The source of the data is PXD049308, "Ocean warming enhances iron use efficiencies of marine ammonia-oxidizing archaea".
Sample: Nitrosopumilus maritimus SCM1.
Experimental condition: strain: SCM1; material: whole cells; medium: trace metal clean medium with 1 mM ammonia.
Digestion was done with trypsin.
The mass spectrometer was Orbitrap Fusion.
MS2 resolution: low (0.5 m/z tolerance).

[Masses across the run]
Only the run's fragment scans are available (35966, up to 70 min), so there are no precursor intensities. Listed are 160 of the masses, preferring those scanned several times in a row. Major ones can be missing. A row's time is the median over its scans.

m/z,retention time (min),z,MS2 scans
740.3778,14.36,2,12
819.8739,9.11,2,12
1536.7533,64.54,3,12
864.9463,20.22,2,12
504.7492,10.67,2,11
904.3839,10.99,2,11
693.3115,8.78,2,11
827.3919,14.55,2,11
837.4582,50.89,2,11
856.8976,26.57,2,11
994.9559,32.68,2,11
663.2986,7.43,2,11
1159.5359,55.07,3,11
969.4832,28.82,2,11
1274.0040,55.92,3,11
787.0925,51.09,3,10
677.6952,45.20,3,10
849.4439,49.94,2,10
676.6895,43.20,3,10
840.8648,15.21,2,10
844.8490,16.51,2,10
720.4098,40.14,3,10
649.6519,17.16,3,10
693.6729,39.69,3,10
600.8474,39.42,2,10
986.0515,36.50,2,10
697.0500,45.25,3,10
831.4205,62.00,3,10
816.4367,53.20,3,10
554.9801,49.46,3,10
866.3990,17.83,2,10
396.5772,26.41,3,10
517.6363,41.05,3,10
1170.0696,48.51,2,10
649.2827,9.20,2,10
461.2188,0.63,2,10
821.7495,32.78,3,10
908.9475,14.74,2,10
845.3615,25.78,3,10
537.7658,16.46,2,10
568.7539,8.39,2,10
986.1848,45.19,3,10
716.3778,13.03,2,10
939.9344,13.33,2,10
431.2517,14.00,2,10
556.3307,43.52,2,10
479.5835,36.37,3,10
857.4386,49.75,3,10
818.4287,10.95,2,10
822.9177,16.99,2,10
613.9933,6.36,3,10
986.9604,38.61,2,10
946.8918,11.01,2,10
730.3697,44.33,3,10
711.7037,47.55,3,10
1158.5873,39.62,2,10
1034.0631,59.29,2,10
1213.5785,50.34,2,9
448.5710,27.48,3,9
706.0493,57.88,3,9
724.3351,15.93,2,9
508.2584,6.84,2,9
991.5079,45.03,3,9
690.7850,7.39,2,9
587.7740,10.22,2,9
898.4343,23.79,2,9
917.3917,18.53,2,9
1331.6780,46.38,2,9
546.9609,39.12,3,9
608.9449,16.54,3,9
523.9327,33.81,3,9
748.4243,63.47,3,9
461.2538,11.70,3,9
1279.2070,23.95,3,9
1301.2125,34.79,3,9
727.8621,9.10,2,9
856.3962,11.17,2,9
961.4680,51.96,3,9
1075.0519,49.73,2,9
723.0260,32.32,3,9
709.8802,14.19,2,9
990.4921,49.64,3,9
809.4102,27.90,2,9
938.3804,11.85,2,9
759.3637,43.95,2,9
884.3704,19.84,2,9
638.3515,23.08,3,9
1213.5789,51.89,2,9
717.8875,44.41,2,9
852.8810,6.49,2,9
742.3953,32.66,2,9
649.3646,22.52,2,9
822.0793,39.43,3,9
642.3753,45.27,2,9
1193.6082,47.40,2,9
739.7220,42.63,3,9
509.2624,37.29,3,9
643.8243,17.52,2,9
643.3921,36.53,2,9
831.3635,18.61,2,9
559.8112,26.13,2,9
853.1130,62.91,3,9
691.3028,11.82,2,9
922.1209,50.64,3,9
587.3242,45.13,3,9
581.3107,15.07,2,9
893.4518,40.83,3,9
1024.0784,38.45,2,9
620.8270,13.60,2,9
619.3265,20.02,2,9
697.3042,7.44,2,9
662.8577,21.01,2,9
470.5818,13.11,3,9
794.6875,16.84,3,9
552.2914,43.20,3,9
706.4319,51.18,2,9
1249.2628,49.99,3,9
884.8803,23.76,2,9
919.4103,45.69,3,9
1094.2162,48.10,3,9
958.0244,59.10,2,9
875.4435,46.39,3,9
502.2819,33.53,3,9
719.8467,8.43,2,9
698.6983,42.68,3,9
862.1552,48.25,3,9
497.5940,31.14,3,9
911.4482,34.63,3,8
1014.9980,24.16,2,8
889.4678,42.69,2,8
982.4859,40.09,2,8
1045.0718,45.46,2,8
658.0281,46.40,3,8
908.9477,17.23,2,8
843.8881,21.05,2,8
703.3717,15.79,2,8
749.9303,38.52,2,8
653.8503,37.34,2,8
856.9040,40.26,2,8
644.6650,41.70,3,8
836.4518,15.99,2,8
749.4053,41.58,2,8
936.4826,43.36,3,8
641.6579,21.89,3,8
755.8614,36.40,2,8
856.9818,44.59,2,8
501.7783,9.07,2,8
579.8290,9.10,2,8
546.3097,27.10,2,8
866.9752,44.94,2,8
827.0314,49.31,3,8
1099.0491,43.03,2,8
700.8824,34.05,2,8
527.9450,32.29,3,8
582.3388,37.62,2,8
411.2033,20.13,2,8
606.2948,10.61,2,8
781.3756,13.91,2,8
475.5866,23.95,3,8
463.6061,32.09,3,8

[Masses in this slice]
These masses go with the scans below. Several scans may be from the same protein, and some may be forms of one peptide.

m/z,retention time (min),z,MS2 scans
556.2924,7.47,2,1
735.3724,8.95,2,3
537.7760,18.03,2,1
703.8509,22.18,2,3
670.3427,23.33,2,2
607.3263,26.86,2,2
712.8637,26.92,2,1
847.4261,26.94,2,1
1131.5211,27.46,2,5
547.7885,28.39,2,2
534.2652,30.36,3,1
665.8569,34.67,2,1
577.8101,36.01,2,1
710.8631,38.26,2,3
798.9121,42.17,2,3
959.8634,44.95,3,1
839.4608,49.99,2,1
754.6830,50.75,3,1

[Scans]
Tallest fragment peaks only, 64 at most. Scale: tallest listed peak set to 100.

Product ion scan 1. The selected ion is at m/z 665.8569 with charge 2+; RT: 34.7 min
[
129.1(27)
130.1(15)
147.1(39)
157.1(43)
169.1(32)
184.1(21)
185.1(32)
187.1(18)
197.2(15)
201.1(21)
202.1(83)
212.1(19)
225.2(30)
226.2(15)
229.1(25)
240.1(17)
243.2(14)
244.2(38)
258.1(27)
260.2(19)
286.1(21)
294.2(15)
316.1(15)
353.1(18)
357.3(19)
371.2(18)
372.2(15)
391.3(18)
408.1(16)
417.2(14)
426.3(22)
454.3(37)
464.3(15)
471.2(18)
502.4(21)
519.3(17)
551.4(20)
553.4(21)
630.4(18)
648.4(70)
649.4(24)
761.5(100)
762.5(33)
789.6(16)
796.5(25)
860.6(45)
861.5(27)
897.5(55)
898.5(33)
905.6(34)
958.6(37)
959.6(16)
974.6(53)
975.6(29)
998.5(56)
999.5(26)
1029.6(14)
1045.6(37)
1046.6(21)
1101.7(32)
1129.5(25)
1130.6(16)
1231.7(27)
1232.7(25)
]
Fragment ions:
* 129.1 = a2 or y1-H2O
* 147.1 = y1
* 157.1 = b2
* 243.2 = y2-NH3
* 258.1 = a3
* 260.2 = y2
* 286.1 = b3
* 357.3 = b4
* 391.3 = y3
* 454.3 = b5-NH3
* 471.2 = b5
* 502.4 = y4-NH3
* 519.3 = y4
* 553.4 = b6-NH3
* 630.4 = y5-H2O
* 648.4 = y5
* 649.4 = y5 isotope
* 761.5 = y6
* 762.5 = y6 isotope
* 860.6 = y7
* 861.5 = y7 isotope
* 974.6 = y8
* 975.6 = y8 isotope
* 1045.6 = y9
* 1046.6 = y9 isotope
* 1231.7 = y11
* 1232.7 = y11 isotope
Top hit: VGEANVIEQMIK, probability 99%
Protein: Phosphoglucomutase/phosphomannomutase alpha/beta/alpha domain I (Nmar_1447, A9A3T1)

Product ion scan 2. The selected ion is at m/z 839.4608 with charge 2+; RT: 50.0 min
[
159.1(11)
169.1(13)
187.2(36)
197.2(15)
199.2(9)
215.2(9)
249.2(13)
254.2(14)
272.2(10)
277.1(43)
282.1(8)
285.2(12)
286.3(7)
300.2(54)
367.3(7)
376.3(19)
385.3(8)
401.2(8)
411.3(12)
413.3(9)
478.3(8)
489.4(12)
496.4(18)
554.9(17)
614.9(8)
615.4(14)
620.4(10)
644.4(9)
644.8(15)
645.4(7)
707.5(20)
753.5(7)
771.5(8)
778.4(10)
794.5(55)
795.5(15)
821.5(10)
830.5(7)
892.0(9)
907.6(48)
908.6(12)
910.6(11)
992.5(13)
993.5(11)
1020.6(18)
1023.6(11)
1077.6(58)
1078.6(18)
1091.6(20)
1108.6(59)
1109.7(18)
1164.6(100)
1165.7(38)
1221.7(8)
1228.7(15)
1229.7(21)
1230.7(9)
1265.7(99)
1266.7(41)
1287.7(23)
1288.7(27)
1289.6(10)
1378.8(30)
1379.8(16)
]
Fragment ions:
* 159.1 = a2
* 169.1 = b2-H2O
* 187.2 = b2
* 272.2 = a3
* 282.1 = b3-H2O
* 300.2 = b3
* 376.3 = y4
* 385.3 = a4
* 413.3 = b4
* 489.4 = y5
* 496.4 = b5-H2O
* 620.4 = y6
* 707.5 = y7
* 753.5 = b8-H2O
* 771.5 = b8
* 794.5 = y8
* 795.5 = y8 isotope
* 830.5 = precursor-H2O^2
* 907.6 = y9
* 908.6 = y9 isotope
* 1020.6 = y10
* 1077.6 = y11
* 1078.6 = y11 isotope
* 1164.6 = y12
* 1165.7 = y12 isotope
* 1265.7 = y13
* 1266.7 = y13 isotope
* 1378.8 = y14
* 1379.8 = y14 isotope
Top hit: EGILTSGLISSMLGTAK, probability 99%
Protein: Phosphoglucomutase/phosphomannomutase alpha/beta/alpha domain I (Nmar_1447, A9A3T1)

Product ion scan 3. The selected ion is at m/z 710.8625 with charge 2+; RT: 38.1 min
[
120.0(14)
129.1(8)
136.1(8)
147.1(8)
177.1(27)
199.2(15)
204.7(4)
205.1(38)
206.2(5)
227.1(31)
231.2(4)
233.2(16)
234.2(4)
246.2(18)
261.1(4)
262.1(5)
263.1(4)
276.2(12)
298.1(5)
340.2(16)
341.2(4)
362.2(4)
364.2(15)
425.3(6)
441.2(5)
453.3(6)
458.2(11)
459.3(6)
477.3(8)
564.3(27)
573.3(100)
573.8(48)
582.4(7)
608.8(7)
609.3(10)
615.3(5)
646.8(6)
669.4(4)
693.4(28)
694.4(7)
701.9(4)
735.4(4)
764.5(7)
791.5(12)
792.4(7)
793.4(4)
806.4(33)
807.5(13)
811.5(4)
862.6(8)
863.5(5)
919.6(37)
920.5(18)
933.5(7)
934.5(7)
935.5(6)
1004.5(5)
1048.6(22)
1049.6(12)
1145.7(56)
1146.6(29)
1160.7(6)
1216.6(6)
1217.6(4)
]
Fragment ions:
* 120.0 = immonium F
* 129.1 = y1-H2O
* 147.1 = y1
* 177.1 = a2
* 205.1 = b2
* 276.2 = b3
* 364.2 = y3
* 477.3 = y4
* 564.3 = y5
* 573.3 = y10^2
* 609.3 = y11^2
* 615.3 = b6
* 693.4 = y6
* 694.4 = y6 isotope
* 701.9 = precursor-H2O^2
* 806.4 = y7
* 807.5 = y7 isotope
* 919.6 = y8
* 920.5 = y8 isotope
* 1048.6 = y9
* 1049.6 = y9 isotope
* 1145.7 = y10
* 1146.6 = y10 isotope
* 1216.6 = y11
* 1217.6 = y11 isotope
Top hit: GFAPELLESIGC[Carbamidomethyl]K, probability 99%
Protein: Phosphoglucomutase/phosphomannomutase alpha/beta/alpha domain I (Nmar_1447, A9A3T1)

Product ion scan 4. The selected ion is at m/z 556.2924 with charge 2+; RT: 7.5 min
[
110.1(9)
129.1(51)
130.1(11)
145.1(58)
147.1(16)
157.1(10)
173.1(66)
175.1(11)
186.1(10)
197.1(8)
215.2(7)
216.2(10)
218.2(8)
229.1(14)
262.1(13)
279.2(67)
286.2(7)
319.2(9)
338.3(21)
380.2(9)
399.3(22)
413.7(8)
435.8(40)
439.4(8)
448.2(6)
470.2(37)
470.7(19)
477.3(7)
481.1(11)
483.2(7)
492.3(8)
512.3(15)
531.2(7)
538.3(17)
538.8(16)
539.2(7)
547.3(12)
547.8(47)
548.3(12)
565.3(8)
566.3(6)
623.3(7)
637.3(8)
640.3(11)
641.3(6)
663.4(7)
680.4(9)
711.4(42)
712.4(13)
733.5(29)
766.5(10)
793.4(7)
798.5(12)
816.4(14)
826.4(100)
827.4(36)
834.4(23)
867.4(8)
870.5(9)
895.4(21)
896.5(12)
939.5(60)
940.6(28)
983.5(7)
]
Fragment ions:
* 110.1 = immonium H
* 129.1 = y1-H2O
* 145.1 = a2
* 147.1 = y1
* 173.1 = b2
* 262.1 = y2
* 286.2 = b3
* 399.3 = y3
* 413.7 = y7^2
* 470.2 = y8^2
* 483.2 = b9^2
* 512.3 = y4
* 547.3 = precursor-H2O^2
* 623.3 = y5-NH3
* 640.3 = y5
* 711.4 = y6
* 712.4 = y6 isotope
* 826.4 = y7
* 827.4 = y7 isotope
* 939.5 = y8
* 940.6 = y8 isotope
Top hit: TAIDAQLHDK, probability 99%
Protein: Phosphoglucomutase/phosphomannomutase alpha/beta/alpha domain I (Nmar_1447, A9A3T1)

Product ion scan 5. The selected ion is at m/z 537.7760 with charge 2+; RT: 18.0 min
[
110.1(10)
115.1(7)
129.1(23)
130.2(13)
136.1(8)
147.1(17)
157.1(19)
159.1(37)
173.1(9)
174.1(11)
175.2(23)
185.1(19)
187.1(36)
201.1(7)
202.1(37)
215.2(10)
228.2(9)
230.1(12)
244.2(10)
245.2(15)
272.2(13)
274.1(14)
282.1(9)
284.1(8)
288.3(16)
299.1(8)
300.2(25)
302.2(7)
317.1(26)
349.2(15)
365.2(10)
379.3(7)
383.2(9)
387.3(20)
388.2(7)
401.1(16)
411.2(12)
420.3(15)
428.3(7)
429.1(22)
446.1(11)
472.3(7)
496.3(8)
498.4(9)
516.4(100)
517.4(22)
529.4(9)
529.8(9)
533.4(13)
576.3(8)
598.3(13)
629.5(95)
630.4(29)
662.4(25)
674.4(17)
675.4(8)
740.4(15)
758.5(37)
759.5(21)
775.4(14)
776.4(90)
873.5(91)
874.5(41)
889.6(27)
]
Fragment ions:
* 157.1 = y1-H2O
* 174.1 = a2
* 175.2 = y1
* 185.1 = b2-NH3
* 202.1 = b2
* 288.3 = y2
* 299.1 = b3-H2O
* 300.2 = b3-NH3
* 317.1 = b3
* 387.3 = y3
* 388.2 = y3 isotope
* 429.1 = b4-NH3
* 446.1 = b4
* 498.4 = y4-H2O
* 516.4 = y4
* 517.4 = y4 isotope
* 629.5 = y5
* 630.4 = y5 isotope
* 740.4 = y6-H2O
* 758.5 = y6
* 759.5 = y6 isotope
* 873.5 = y7
* 874.5 = y7 isotope
Top hit: SNDEIEVLR, probability 99%
Protein: Dephospho-CoA kinase, CoaE (Nmar_1780, A9A3X6)

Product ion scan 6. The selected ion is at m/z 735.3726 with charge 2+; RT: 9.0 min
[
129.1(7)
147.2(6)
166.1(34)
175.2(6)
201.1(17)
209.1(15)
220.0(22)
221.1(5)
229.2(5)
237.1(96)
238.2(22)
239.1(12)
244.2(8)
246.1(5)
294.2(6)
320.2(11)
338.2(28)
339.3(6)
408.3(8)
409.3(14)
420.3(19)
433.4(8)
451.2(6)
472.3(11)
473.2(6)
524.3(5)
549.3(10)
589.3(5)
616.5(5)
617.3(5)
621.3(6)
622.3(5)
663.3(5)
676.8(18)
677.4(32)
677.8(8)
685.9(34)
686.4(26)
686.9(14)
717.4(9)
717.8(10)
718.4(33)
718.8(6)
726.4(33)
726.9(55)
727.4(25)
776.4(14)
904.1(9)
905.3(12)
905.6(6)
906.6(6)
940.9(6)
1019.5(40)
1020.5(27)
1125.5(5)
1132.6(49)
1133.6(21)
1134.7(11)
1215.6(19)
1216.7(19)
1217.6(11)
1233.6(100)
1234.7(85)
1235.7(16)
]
Fragment ions:
* 175.2 = y1
* 209.1 = a2
* 237.1 = b2
* 320.2 = b3-H2O
* 338.2 = b3
* 420.3 = y4
* 433.4 = b4-H2O
* 451.2 = b4
* 549.3 = y5
* 617.3 = y11^2
* 676.8 = y12-H2O^2
* 685.9 = y12^2
* 726.4 = precursor-H2O^2
* 776.4 = y7
* 1019.5 = y9
* 1020.5 = y9 isotope
* 1132.6 = y10
* 1133.6 = y10 isotope
* 1215.6 = y11-H2O
* 1233.6 = y11
* 1234.7 = y11 isotope
Top hit: VHTINENLEGSTR, probability 99%
Protein: Phosphoglucomutase/phosphomannomutase alpha/beta/alpha domain I (Nmar_1447, A9A3T1)

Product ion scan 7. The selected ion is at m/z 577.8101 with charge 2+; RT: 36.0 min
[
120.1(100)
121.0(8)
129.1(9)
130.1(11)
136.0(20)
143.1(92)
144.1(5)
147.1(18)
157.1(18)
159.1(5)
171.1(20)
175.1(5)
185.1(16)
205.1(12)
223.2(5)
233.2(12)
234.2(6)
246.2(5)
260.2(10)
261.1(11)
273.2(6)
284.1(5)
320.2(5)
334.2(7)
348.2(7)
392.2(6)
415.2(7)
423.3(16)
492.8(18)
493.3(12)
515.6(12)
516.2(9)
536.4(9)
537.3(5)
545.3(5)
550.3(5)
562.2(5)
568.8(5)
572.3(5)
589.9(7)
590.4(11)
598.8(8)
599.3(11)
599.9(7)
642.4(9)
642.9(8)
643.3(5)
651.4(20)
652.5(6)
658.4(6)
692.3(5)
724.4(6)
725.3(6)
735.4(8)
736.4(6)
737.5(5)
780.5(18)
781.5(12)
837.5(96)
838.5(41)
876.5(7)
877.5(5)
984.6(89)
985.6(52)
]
Fragment ions:
* 120.1 = immonium F
* 129.1 = y1-H2O
* 130.1 = y1-NH3
* 136.0 = immonium Y
* 143.1 = a2
* 147.1 = y1
* 171.1 = b2
* 260.2 = y2
* 423.3 = y3
* 492.8 = y8^2
* 536.4 = y4
* 568.8 = precursor-H2O^2
* 651.4 = y5
* 652.5 = y5 isotope
* 780.5 = y6
* 837.5 = y7
* 838.5 = y7 isotope
* 984.6 = y8
* 985.6 = y8 isotope
Top hit: GIFGEDLYLK, probability 99%
Protein: Phosphoglucomutase/phosphomannomutase alpha/beta/alpha domain I (Nmar_1447, A9A3T1)

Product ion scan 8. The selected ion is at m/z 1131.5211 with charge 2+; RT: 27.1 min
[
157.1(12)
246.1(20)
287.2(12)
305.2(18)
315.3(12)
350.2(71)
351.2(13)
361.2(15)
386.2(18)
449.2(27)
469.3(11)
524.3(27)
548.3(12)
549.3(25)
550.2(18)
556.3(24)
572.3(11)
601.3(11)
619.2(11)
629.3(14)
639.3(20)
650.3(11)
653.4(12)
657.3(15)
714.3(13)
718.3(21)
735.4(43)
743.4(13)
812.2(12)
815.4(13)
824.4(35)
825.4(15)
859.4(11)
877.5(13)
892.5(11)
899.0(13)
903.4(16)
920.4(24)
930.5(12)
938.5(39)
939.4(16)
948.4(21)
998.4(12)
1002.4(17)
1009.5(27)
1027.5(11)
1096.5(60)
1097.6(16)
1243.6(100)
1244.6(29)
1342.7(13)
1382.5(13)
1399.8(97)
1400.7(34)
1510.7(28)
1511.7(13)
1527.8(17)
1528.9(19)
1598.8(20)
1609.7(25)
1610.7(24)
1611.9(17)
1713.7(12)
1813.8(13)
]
Fragment ions:
* 246.1 = y2
* 350.2 = b3
* 351.2 = b3 isotope
* 361.2 = y3
* 449.2 = b4
* 524.3 = y4
* 639.3 = y5
* 718.3 = b7-NH3
* 735.4 = b7
* 824.4 = y7
* 825.4 = y7 isotope
* 892.5 = a9
* 903.4 = b9-NH3
* 920.4 = b9
* 938.5 = y8
* 939.4 = y8 isotope
* 1002.4 = b10-NH3
* 1009.5 = y9
* 1096.5 = y10
* 1097.6 = y10 isotope
* 1243.6 = y11
* 1244.6 = y11 isotope
* 1342.7 = y12
* 1399.8 = y13
* 1400.7 = y13 isotope
* 1510.7 = y14-NH3
* 1511.7 = y14-NH3 isotope
* 1527.8 = y14
* 1528.9 = y14 isotope
* 1598.8 = y15
* 1813.8 = y17
Top hit: DAYVTNAQGVFSANGQDYDVK, probability 99%
Protein: peptidylprolyl isomerase (Nmar_0007, A9A4Z8)

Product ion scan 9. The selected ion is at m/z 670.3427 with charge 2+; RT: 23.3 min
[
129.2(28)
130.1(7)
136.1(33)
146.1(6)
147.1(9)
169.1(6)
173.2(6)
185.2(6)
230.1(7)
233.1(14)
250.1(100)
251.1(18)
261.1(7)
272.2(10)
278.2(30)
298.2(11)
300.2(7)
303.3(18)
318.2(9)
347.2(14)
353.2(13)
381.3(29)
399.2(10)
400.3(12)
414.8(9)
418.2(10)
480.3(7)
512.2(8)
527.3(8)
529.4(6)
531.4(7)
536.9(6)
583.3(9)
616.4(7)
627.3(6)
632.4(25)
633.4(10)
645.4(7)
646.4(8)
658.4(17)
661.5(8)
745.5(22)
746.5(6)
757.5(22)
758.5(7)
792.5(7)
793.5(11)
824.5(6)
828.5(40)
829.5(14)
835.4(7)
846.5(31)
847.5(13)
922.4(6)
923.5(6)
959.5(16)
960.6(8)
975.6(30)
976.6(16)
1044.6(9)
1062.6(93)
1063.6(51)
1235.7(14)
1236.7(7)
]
Fragment ions:
* 129.2 = y1-H2O
* 136.1 = immonium Y
* 147.1 = y1
* 250.1 = a2
* 261.1 = b2-NH3
* 278.2 = b2
* 303.3 = y3
* 347.2 = b3-H2O
* 400.3 = y4-H2O
* 414.8 = y8-H2O^2
* 418.2 = y4
* 531.4 = y5
* 632.4 = y6
* 633.4 = y6 isotope
* 661.5 = precursor-H2O^2
* 745.5 = y7
* 746.5 = y7 isotope
* 792.5 = b7-NH3
* 846.5 = y8
* 847.5 = y8 isotope
* 922.4 = b8
* 975.6 = y9
* 976.6 = y9 isotope
* 1044.6 = y10-H2O
* 1062.6 = y10
* 1063.6 = y10 isotope
Top hit: NYSETITLDGVK, probability 99%
Protein: Phosphoglucomutase/phosphomannomutase alpha/beta/alpha domain I (Nmar_1447, A9A3T1)

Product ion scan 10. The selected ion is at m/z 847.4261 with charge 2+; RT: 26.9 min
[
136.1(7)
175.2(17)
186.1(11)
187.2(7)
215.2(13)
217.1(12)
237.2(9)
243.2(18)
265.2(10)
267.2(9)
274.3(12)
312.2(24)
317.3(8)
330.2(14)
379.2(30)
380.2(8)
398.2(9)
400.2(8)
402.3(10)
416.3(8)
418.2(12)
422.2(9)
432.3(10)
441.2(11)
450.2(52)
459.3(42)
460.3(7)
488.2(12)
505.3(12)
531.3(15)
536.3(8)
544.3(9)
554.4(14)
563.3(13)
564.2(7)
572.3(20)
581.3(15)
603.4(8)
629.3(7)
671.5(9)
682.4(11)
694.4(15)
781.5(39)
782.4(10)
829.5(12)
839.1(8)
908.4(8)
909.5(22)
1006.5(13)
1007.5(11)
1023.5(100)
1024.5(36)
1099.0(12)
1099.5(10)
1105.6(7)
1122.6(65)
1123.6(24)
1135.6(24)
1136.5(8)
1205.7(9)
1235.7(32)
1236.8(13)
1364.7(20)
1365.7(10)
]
Fragment ions:
* 136.1 = immonium Y
* 175.2 = y1
* 217.1 = b2
* 274.3 = y2
* 312.2 = b3-H2O
* 330.2 = b3
* 402.3 = y3
* 441.2 = b4-H2O
* 459.3 = b4
* 460.3 = b4 isotope
* 531.3 = y4
* 544.3 = a5
* 554.4 = b5-H2O
* 572.3 = b5
* 671.5 = b6
* 694.4 = y5
* 781.5 = y6
* 782.4 = y6 isotope
* 909.5 = y7
* 1006.5 = y8-NH3
* 1007.5 = y8-NH3 isotope
* 1023.5 = y8
* 1024.5 = y8 isotope
* 1105.6 = y9-NH3
* 1122.6 = y9
* 1123.6 = y9 isotope
* 1135.6 = a10
* 1235.7 = y10
* 1236.8 = y10 isotope
* 1364.7 = y11
* 1365.7 = y11 isotope
Top hit: DTIELVNQSYEQVR, probability 99%
Protein: Phosphoglucomutase/phosphomannomutase alpha/beta/alpha domain I (Nmar_1447, A9A3T1)

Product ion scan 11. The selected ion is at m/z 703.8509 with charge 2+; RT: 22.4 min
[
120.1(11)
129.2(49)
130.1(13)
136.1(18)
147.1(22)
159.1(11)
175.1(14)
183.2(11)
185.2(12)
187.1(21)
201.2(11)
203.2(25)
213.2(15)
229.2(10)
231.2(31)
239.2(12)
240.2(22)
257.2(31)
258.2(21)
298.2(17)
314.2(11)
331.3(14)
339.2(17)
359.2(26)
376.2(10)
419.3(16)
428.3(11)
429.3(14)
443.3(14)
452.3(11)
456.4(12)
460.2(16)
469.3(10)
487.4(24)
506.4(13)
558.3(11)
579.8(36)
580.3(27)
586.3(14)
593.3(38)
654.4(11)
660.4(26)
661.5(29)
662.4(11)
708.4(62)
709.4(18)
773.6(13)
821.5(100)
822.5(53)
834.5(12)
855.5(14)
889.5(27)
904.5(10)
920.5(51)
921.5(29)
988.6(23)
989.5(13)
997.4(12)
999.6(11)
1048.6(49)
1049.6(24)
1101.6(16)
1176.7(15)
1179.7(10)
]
Fragment ions:
* 120.1 = immonium F
* 175.1 = y1
* 203.2 = a2
* 213.2 = b2-H2O
* 231.2 = b2
* 331.3 = a3
* 359.2 = b3
* 419.3 = y3
* 469.3 = b4-H2O
* 487.4 = b4
* 506.4 = y4
* 558.3 = a5
* 579.8 = y10-H2O^2
* 586.3 = b5
* 593.3 = y5
* 708.4 = y6
* 709.4 = y6 isotope
* 821.5 = y7
* 822.5 = y7 isotope
* 920.5 = y8
* 921.5 = y8 isotope
* 988.6 = b9
* 989.5 = b9 isotope
* 1048.6 = y9
* 1049.6 = y9 isotope
* 1176.7 = y10
Top hit: TEQQVIDSSPFR, probability 99%
Protein: Metal dependent phosphohydrolase (Nmar_1210, A9A5V1)

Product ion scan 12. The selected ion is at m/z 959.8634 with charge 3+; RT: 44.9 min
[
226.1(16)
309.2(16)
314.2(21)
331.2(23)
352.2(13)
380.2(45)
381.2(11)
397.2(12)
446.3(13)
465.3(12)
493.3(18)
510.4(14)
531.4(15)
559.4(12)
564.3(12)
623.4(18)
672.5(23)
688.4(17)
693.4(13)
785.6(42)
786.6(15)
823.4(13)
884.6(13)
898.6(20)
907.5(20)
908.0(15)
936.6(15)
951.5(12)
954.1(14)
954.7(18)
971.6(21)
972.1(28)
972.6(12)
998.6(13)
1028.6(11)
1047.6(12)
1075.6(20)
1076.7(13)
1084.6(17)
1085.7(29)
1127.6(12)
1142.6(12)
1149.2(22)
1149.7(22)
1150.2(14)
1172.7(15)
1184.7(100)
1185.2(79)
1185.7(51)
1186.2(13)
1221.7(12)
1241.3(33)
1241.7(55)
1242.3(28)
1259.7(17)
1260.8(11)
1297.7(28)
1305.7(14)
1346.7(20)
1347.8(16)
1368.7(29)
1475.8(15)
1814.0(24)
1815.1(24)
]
Fragment ions:
* 309.2 = b4-NH3
* 314.2 = y3-NH3
* 331.2 = y3
* 380.2 = b5-NH3
* 381.2 = b5-NH3 isotope
* 397.2 = b5
* 446.3 = y4
* 493.3 = b6-NH3
* 510.4 = b6
* 559.4 = y5
* 564.3 = b7-NH3
* 672.5 = y6
* 785.6 = y7
* 786.6 = y7 isotope
* 823.4 = b9
* 884.6 = y8
* 898.6 = y17-H2O^2
* 907.5 = y17^2
* 936.6 = b10
* 954.1 = precursor-H2O^3
* 971.6 = y18^2
* 998.6 = y9
* 1075.6 = y20-H2O^2
* 1084.6 = y20^2
* 1085.7 = y10
* 1149.2 = y21^2
* 1172.7 = y11
* 1184.7 = y22^2
* 1241.3 = y23^2
* 1259.7 = y12
* 1260.8 = y12 isotope
* 1346.7 = y13
* 1347.8 = y13 isotope
* 1475.8 = y14
* 1814.0 = y17
* 1815.1 = y17 isotope
Top hit: NGPGAIAELIKPQIESSSSNVILIDGVR, probability 99%
Protein: Dephospho-CoA kinase, CoaE (Nmar_1780, A9A3X6)

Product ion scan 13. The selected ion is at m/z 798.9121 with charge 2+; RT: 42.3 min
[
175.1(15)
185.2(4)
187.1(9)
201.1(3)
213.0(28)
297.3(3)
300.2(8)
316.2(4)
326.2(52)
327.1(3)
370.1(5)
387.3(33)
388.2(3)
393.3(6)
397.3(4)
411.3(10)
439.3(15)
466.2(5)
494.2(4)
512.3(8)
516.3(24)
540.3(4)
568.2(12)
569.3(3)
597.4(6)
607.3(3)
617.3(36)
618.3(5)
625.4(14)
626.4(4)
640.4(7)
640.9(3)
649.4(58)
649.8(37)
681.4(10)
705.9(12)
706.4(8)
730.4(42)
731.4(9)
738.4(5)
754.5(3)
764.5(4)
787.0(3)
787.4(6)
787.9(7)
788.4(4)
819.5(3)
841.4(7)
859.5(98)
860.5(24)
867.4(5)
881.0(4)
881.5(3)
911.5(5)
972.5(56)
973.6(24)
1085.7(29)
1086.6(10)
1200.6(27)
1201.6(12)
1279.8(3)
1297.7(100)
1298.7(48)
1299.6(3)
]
Fragment ions:
* 175.1 = y1
* 187.1 = b2
* 300.2 = b3
* 370.1 = y3-NH3
* 387.3 = y3
* 388.2 = y3 isotope
* 397.3 = b4
* 494.2 = b5-H2O
* 512.3 = b5
* 516.3 = y4
* 597.4 = a6
* 607.3 = b6-H2O
* 617.3 = y5
* 618.3 = y5 isotope
* 625.4 = b6
* 626.4 = b6 isotope
* 640.4 = y11-H2O^2
* 649.4 = y11^2
* 705.9 = y12^2
* 730.4 = y6
* 731.4 = y6 isotope
* 738.4 = b7
* 754.5 = y13-H2O^2
* 841.4 = y7-H2O
* 859.5 = y7
* 860.5 = y7 isotope
* 867.4 = b8
* 972.5 = y8
* 973.6 = y8 isotope
* 1085.7 = y9
* 1086.6 = y9 isotope
* 1200.6 = y10
* 1201.6 = y10 isotope
* 1297.7 = y11
* 1298.7 = y11 isotope
Top hit: ADIPDLIELTEPDR, probability 99%
Protein: peptidylprolyl isomerase (Nmar_0007, A9A4Z8)

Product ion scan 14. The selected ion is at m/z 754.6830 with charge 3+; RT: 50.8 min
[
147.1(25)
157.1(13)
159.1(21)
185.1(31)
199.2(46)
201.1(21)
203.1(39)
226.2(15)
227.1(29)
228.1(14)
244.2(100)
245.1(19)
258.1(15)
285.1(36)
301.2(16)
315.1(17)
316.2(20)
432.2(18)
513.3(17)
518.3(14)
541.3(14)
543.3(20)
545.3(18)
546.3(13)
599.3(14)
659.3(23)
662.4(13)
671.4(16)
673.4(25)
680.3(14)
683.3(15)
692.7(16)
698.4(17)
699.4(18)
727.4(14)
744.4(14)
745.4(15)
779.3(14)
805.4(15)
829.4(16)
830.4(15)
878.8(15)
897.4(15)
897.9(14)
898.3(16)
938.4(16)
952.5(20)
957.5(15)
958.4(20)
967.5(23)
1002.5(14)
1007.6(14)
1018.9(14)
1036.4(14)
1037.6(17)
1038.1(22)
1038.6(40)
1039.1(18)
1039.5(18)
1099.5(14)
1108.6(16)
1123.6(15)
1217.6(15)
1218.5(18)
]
Fragment ions:
* 147.1 = y1
* 159.1 = a2
* 938.4 = y8
* 1038.6 = y19^2
Top hit: DAYVTNAQGVFSANGQDYDVK, probability 60%; else another sequence or form, probability 40%
Protein: peptidylprolyl isomerase (Nmar_0007, A9A4Z8), if the peptide is right

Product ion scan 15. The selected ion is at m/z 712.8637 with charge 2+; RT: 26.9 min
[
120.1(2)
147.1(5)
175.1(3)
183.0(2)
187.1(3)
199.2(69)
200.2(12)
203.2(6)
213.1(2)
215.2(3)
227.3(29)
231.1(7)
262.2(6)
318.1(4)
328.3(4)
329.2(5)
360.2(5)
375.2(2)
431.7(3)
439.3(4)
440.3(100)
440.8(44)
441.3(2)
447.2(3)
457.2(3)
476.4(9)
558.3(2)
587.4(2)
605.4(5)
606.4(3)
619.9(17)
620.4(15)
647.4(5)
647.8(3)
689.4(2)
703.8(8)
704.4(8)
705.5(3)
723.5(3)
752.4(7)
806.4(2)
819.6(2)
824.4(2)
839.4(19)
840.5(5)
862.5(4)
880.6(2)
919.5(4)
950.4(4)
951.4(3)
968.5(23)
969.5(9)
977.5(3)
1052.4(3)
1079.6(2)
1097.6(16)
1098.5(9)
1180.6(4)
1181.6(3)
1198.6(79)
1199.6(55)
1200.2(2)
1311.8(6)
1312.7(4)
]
Fragment ions:
* 120.1 = immonium F
* 147.1 = y1
* 199.2 = a2
* 227.3 = b2
* 262.2 = y2
* 328.3 = b3
* 375.2 = y3
* 439.3 = b4-H2O
* 457.2 = b4
* 476.4 = y4
* 558.3 = a5
* 587.4 = y5-H2O
* 605.4 = y5
* 606.4 = y5 isotope
* 752.4 = y6
* 839.4 = y7
* 840.5 = y7 isotope
* 950.4 = y8-H2O
* 968.5 = y8
* 969.5 = y8 isotope
* 1079.6 = y9-H2O
* 1097.6 = y9
* 1098.5 = y9 isotope
* 1180.6 = y10-H2O
* 1198.6 = y10
* 1199.6 = y10 isotope
* 1311.8 = y11
* 1312.7 = y11 isotope
Top hit: IITEESFETLDK, probability 99%
Protein: peptidylprolyl isomerase (Nmar_0007, A9A4Z8)

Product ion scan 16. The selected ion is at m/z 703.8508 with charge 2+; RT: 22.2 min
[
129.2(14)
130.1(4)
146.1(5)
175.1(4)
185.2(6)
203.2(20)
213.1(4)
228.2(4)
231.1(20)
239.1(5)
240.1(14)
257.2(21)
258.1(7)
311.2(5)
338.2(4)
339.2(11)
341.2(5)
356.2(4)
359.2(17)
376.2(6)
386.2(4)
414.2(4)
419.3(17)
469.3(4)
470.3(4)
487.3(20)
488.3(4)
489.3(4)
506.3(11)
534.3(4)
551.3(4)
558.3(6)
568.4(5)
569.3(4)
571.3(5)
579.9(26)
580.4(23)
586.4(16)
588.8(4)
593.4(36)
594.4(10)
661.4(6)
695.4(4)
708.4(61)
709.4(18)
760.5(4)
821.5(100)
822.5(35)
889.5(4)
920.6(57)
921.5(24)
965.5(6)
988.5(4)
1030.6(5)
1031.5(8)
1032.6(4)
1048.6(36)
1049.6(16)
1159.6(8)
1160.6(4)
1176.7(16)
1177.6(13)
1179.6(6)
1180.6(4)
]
The same precursor as scan 11 and at about the same time. Recurring here: that scan's y3, y4, y5, y6, y7, y8, y9 and y10.
Fragment ions:
* 175.1 = y1
* 203.2 = a2
* 213.1 = b2-H2O
* 231.1 = b2
* 341.2 = b3-H2O
* 359.2 = b3
* 419.3 = y3
* 469.3 = b4-H2O
* 487.3 = b4
* 506.3 = y4
* 558.3 = a5
* 568.4 = b5-H2O
* 579.9 = y10-H2O^2
* 586.4 = b5
* 593.4 = y5
* 594.4 = y5 isotope
* 708.4 = y6
* 709.4 = y6 isotope
* 821.5 = y7
* 822.5 = y7 isotope
* 920.6 = y8
* 921.5 = y8 isotope
* 988.5 = b9
* 1030.6 = y9-H2O
* 1031.5 = y9-NH3
* 1032.6 = y9-NH3 isotope
* 1048.6 = y9
* 1049.6 = y9 isotope
* 1159.6 = y10-NH3
* 1160.6 = y10-NH3 isotope
* 1176.7 = y10
* 1177.6 = y10 isotope
Top hit: TEQQVIDSSPFR, probability 99%
Protein: Metal dependent phosphohydrolase (Nmar_1210, A9A5V1)

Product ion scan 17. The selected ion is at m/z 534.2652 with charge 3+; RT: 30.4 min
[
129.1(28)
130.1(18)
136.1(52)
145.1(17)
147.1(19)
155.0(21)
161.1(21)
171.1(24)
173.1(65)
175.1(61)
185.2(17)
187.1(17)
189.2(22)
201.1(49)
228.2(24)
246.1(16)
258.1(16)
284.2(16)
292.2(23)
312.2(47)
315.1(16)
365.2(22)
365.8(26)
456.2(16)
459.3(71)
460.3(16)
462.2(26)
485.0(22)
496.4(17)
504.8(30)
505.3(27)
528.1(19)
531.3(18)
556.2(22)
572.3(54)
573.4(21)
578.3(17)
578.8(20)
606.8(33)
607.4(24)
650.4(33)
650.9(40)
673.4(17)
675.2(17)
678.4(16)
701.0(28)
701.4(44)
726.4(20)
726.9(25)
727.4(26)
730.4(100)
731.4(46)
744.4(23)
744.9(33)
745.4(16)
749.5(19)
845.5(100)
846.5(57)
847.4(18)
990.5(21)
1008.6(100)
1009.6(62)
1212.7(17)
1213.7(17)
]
Fragment ions:
* 136.1 = immonium Y
* 173.1 = a2
* 175.1 = y1
* 201.1 = b2
* 284.2 = b3-H2O
* 312.2 = y2
* 365.8 = y6^2
* 459.3 = y3
* 460.3 = y3 isotope
* 504.8 = y8^2
* 572.3 = y4
* 573.4 = y4 isotope
* 578.3 = y9^2
* 606.8 = y10^2
* 650.4 = y11^2
* 673.4 = y5
* 701.0 = y12^2
* 730.4 = y6
* 731.4 = y6 isotope
* 744.4 = y13^2
* 845.5 = y7
* 846.5 = y7 isotope
* 990.5 = y8-H2O
* 1008.6 = y8
* 1009.6 = y8 isotope
* 1212.7 = y10
Top hit: LSTSGFYDGTLFHR, probability 99%
Protein: peptidylprolyl isomerase (Nmar_0007, A9A4Z8)

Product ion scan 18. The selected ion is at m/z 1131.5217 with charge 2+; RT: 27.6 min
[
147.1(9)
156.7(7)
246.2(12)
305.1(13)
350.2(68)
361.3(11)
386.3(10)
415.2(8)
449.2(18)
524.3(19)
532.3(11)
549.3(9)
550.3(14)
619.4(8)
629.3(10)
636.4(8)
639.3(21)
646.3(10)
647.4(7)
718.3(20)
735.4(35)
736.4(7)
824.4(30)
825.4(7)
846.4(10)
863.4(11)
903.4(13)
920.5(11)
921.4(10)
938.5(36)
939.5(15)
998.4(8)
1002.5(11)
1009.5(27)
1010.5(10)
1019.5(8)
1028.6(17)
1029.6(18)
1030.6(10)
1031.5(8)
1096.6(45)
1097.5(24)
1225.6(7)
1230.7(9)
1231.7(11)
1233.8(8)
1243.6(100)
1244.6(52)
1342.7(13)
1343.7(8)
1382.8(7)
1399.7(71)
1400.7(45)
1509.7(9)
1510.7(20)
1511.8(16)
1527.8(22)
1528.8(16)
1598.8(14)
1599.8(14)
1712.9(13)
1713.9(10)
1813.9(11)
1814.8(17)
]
Same precursor as scan 8. The peaks in common include that scan's y9, y10, y11, y12, y13, y14, y15 and y17.
Fragment ions:
* 147.1 = y1
* 246.2 = y2
* 350.2 = b3
* 361.3 = y3
* 449.2 = b4
* 524.3 = y4
* 532.3 = b5-H2O
* 550.3 = b5
* 636.4 = a6
* 639.3 = y5
* 646.3 = b6-H2O
* 718.3 = b7-NH3
* 735.4 = b7
* 736.4 = b7 isotope
* 824.4 = y7
* 825.4 = y7 isotope
* 846.4 = b8-NH3
* 863.4 = b8
* 903.4 = b9-NH3
* 920.5 = b9
* 938.5 = y8
* 939.5 = y8 isotope
* 1002.5 = b10-NH3
* 1009.5 = y9
* 1010.5 = y9 isotope
* 1019.5 = b10
* 1029.6 = y19-H2O^2
* 1096.6 = y10
* 1097.5 = y10 isotope
* 1243.6 = y11
* 1244.6 = y11 isotope
* 1342.7 = y12
* 1343.7 = y12 isotope
* 1382.8 = y13-NH3
* 1399.7 = y13
* 1400.7 = y13 isotope
* 1509.7 = y14-H2O
* 1510.7 = y14-NH3
* 1511.8 = y14-NH3 isotope
* 1527.8 = y14
* 1528.8 = y14 isotope
* 1598.8 = y15
* 1599.8 = y15 isotope
* 1712.9 = y16
* 1713.9 = y16 isotope
* 1813.9 = y17
Top hit: DAYVTNAQGVFSANGQDYDVK, probability 99%
Protein: peptidylprolyl isomerase (Nmar_0007, A9A4Z8)

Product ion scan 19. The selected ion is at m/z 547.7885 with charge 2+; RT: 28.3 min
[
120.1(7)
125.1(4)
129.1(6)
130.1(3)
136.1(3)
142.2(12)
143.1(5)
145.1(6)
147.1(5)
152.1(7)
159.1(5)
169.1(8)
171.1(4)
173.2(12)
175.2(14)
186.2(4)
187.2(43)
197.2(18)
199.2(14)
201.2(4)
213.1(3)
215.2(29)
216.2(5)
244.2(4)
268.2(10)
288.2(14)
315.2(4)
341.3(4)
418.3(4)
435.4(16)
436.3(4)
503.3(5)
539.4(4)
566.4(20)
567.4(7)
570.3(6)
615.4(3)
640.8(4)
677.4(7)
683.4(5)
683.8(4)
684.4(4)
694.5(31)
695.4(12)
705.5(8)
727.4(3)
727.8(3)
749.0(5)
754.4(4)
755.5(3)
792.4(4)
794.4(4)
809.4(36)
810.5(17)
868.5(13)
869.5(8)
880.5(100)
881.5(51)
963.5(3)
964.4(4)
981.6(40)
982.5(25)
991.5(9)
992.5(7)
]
Fragment ions:
* 120.1 = immonium F
* 175.2 = y1
* 187.2 = a2
* 197.2 = b2-H2O
* 215.2 = b2
* 268.2 = b3-H2O
* 288.2 = y2
* 418.3 = y3-NH3
* 435.4 = y3
* 436.3 = y3 isotope
* 566.4 = y4
* 567.4 = y4 isotope
* 677.4 = y5-NH3
* 694.5 = y5
* 695.4 = y5 isotope
* 792.4 = y6-NH3
* 809.4 = y6
* 810.5 = y6 isotope
* 880.5 = y7
* 881.5 = y7 isotope
* 963.5 = y8-H2O
* 964.4 = y8-NH3
* 981.6 = y8
* 982.5 = y8 isotope
Top hit: LTADQMFLR, probability 99%
Protein: Metal dependent phosphohydrolase (Nmar_1210, A9A5V1)

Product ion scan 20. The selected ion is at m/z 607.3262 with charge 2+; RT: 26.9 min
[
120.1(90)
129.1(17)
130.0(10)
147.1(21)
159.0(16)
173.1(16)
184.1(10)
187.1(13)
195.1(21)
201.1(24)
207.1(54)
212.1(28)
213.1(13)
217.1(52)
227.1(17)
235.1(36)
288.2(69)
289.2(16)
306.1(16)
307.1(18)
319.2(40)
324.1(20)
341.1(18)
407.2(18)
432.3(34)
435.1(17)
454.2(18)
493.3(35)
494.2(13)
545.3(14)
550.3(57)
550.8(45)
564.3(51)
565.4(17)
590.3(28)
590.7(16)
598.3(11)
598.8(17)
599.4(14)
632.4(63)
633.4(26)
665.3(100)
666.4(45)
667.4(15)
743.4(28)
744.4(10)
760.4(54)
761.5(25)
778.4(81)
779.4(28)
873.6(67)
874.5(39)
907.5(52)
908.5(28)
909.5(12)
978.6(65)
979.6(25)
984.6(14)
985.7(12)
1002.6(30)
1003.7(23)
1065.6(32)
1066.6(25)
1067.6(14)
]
Fragment ions:
* 129.1 = y1-H2O
* 147.1 = y1
* 184.1 = a2
* 195.1 = b2-NH3
* 212.1 = b2
* 319.2 = y3
* 324.1 = b3-NH3
* 341.1 = b3
* 432.3 = y4
* 454.2 = b4
* 545.3 = y5
* 550.3 = y10^2
* 564.3 = b5-H2O
* 565.4 = b5-H2O isotope
* 598.3 = precursor-H2O^2
* 632.4 = y6
* 633.4 = y6 isotope
* 743.4 = y7-NH3
* 744.4 = y7-NH3 isotope
* 760.4 = y7
* 761.5 = y7 isotope
* 873.6 = y8
* 874.5 = y8 isotope
* 984.6 = y9-H2O
* 1002.6 = y9
* 1003.7 = y9 isotope
Top hit: NPELQSILGDK, probability 99%
Protein: Metal dependent phosphohydrolase (Nmar_1210, A9A5V1)

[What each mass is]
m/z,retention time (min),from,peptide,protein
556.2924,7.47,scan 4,TAIDAQLHDK,Phosphoglucomutase/phosphomannomutase alpha/beta/alpha domain I (A9A3T1)
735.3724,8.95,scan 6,VHTINENLEGSTR,Phosphoglucomutase/phosphomannomutase alpha/beta/alpha domain I (A9A3T1)
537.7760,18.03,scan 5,SNDEIEVLR,"Dephospho-CoA kinase, CoaE (A9A3X6)"
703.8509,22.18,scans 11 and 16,TEQQVIDSSPFR,Metal dependent phosphohydrolase (A9A5V1)
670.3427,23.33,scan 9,NYSETITLDGVK,Phosphoglucomutase/phosphomannomutase alpha/beta/alpha domain I (A9A3T1)
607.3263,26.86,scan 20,NPELQSILGDK,Metal dependent phosphohydrolase (A9A5V1)
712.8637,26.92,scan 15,IITEESFETLDK,peptidylprolyl isomerase (A9A4Z8)
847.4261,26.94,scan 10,DTIELVNQSYEQVR,Phosphoglucomutase/phosphomannomutase alpha/beta/alpha domain I (A9A3T1)
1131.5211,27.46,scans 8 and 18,DAYVTNAQGVFSANGQDYDVK,peptidylprolyl isomerase (A9A4Z8)
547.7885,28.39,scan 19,LTADQMFLR,Metal dependent phosphohydrolase (A9A5V1)
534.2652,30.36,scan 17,LSTSGFYDGTLFHR,peptidylprolyl isomerase (A9A4Z8)
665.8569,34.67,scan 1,VGEANVIEQMIK,Phosphoglucomutase/phosphomannomutase alpha/beta/alpha domain I (A9A3T1)
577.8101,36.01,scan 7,GIFGEDLYLK,Phosphoglucomutase/phosphomannomutase alpha/beta/alpha domain I (A9A3T1)
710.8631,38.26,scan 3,GFAPELLESIGC[Carbamidomethyl]K,Phosphoglucomutase/phosphomannomutase alpha/beta/alpha domain I (A9A3T1)
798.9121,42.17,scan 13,ADIPDLIELTEPDR,peptidylprolyl isomerase (A9A4Z8)
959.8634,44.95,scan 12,NGPGAIAELIKPQIESSSSNVILIDGVR,"Dephospho-CoA kinase, CoaE (A9A3X6)"
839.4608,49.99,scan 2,EGILTSGLISSMLGTAK,Phosphoglucomutase/phosphomannomutase alpha/beta/alpha domain I (A9A3T1)
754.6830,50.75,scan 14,DAYVTNAQGVFSANGQDYDVK (uncertain),"peptidylprolyl isomerase (A9A4Z8), if the peptide is right"

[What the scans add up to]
- Scans 1, 2, 3, 4, 6, 7, 9 and 10: 8 peptides of Phosphoglucomutase/phosphomannomutase alpha/beta/alpha domain I (Nmar_1447, A9A3T1). These scans cover residues 10-19, 167-192, 280-291, 315-331, 349-358, 370-381 and 419-432 of its 432 residues.
- Scans 5 and 12: 2 peptides of Dephospho-CoA kinase, CoaE (Nmar_1780, A9A3X6). These scans cover residues 79-115 of its 197 residues.
- Scans 8, 13, 15, 17 and 18: 4 peptides of peptidylprolyl isomerase (Nmar_0007, A9A4Z8). These scans cover residues 66-79, 159-170, 199-212 and 316-336 of its 509 residues. Scan 14 may belong here too.
- Scans 11, 16, 19 and 20: 3 peptides of Metal dependent phosphohydrolase (Nmar_1210, A9A5V1). These scans cover residues 24-35, 128-138 and 242-250 of its 434 residues.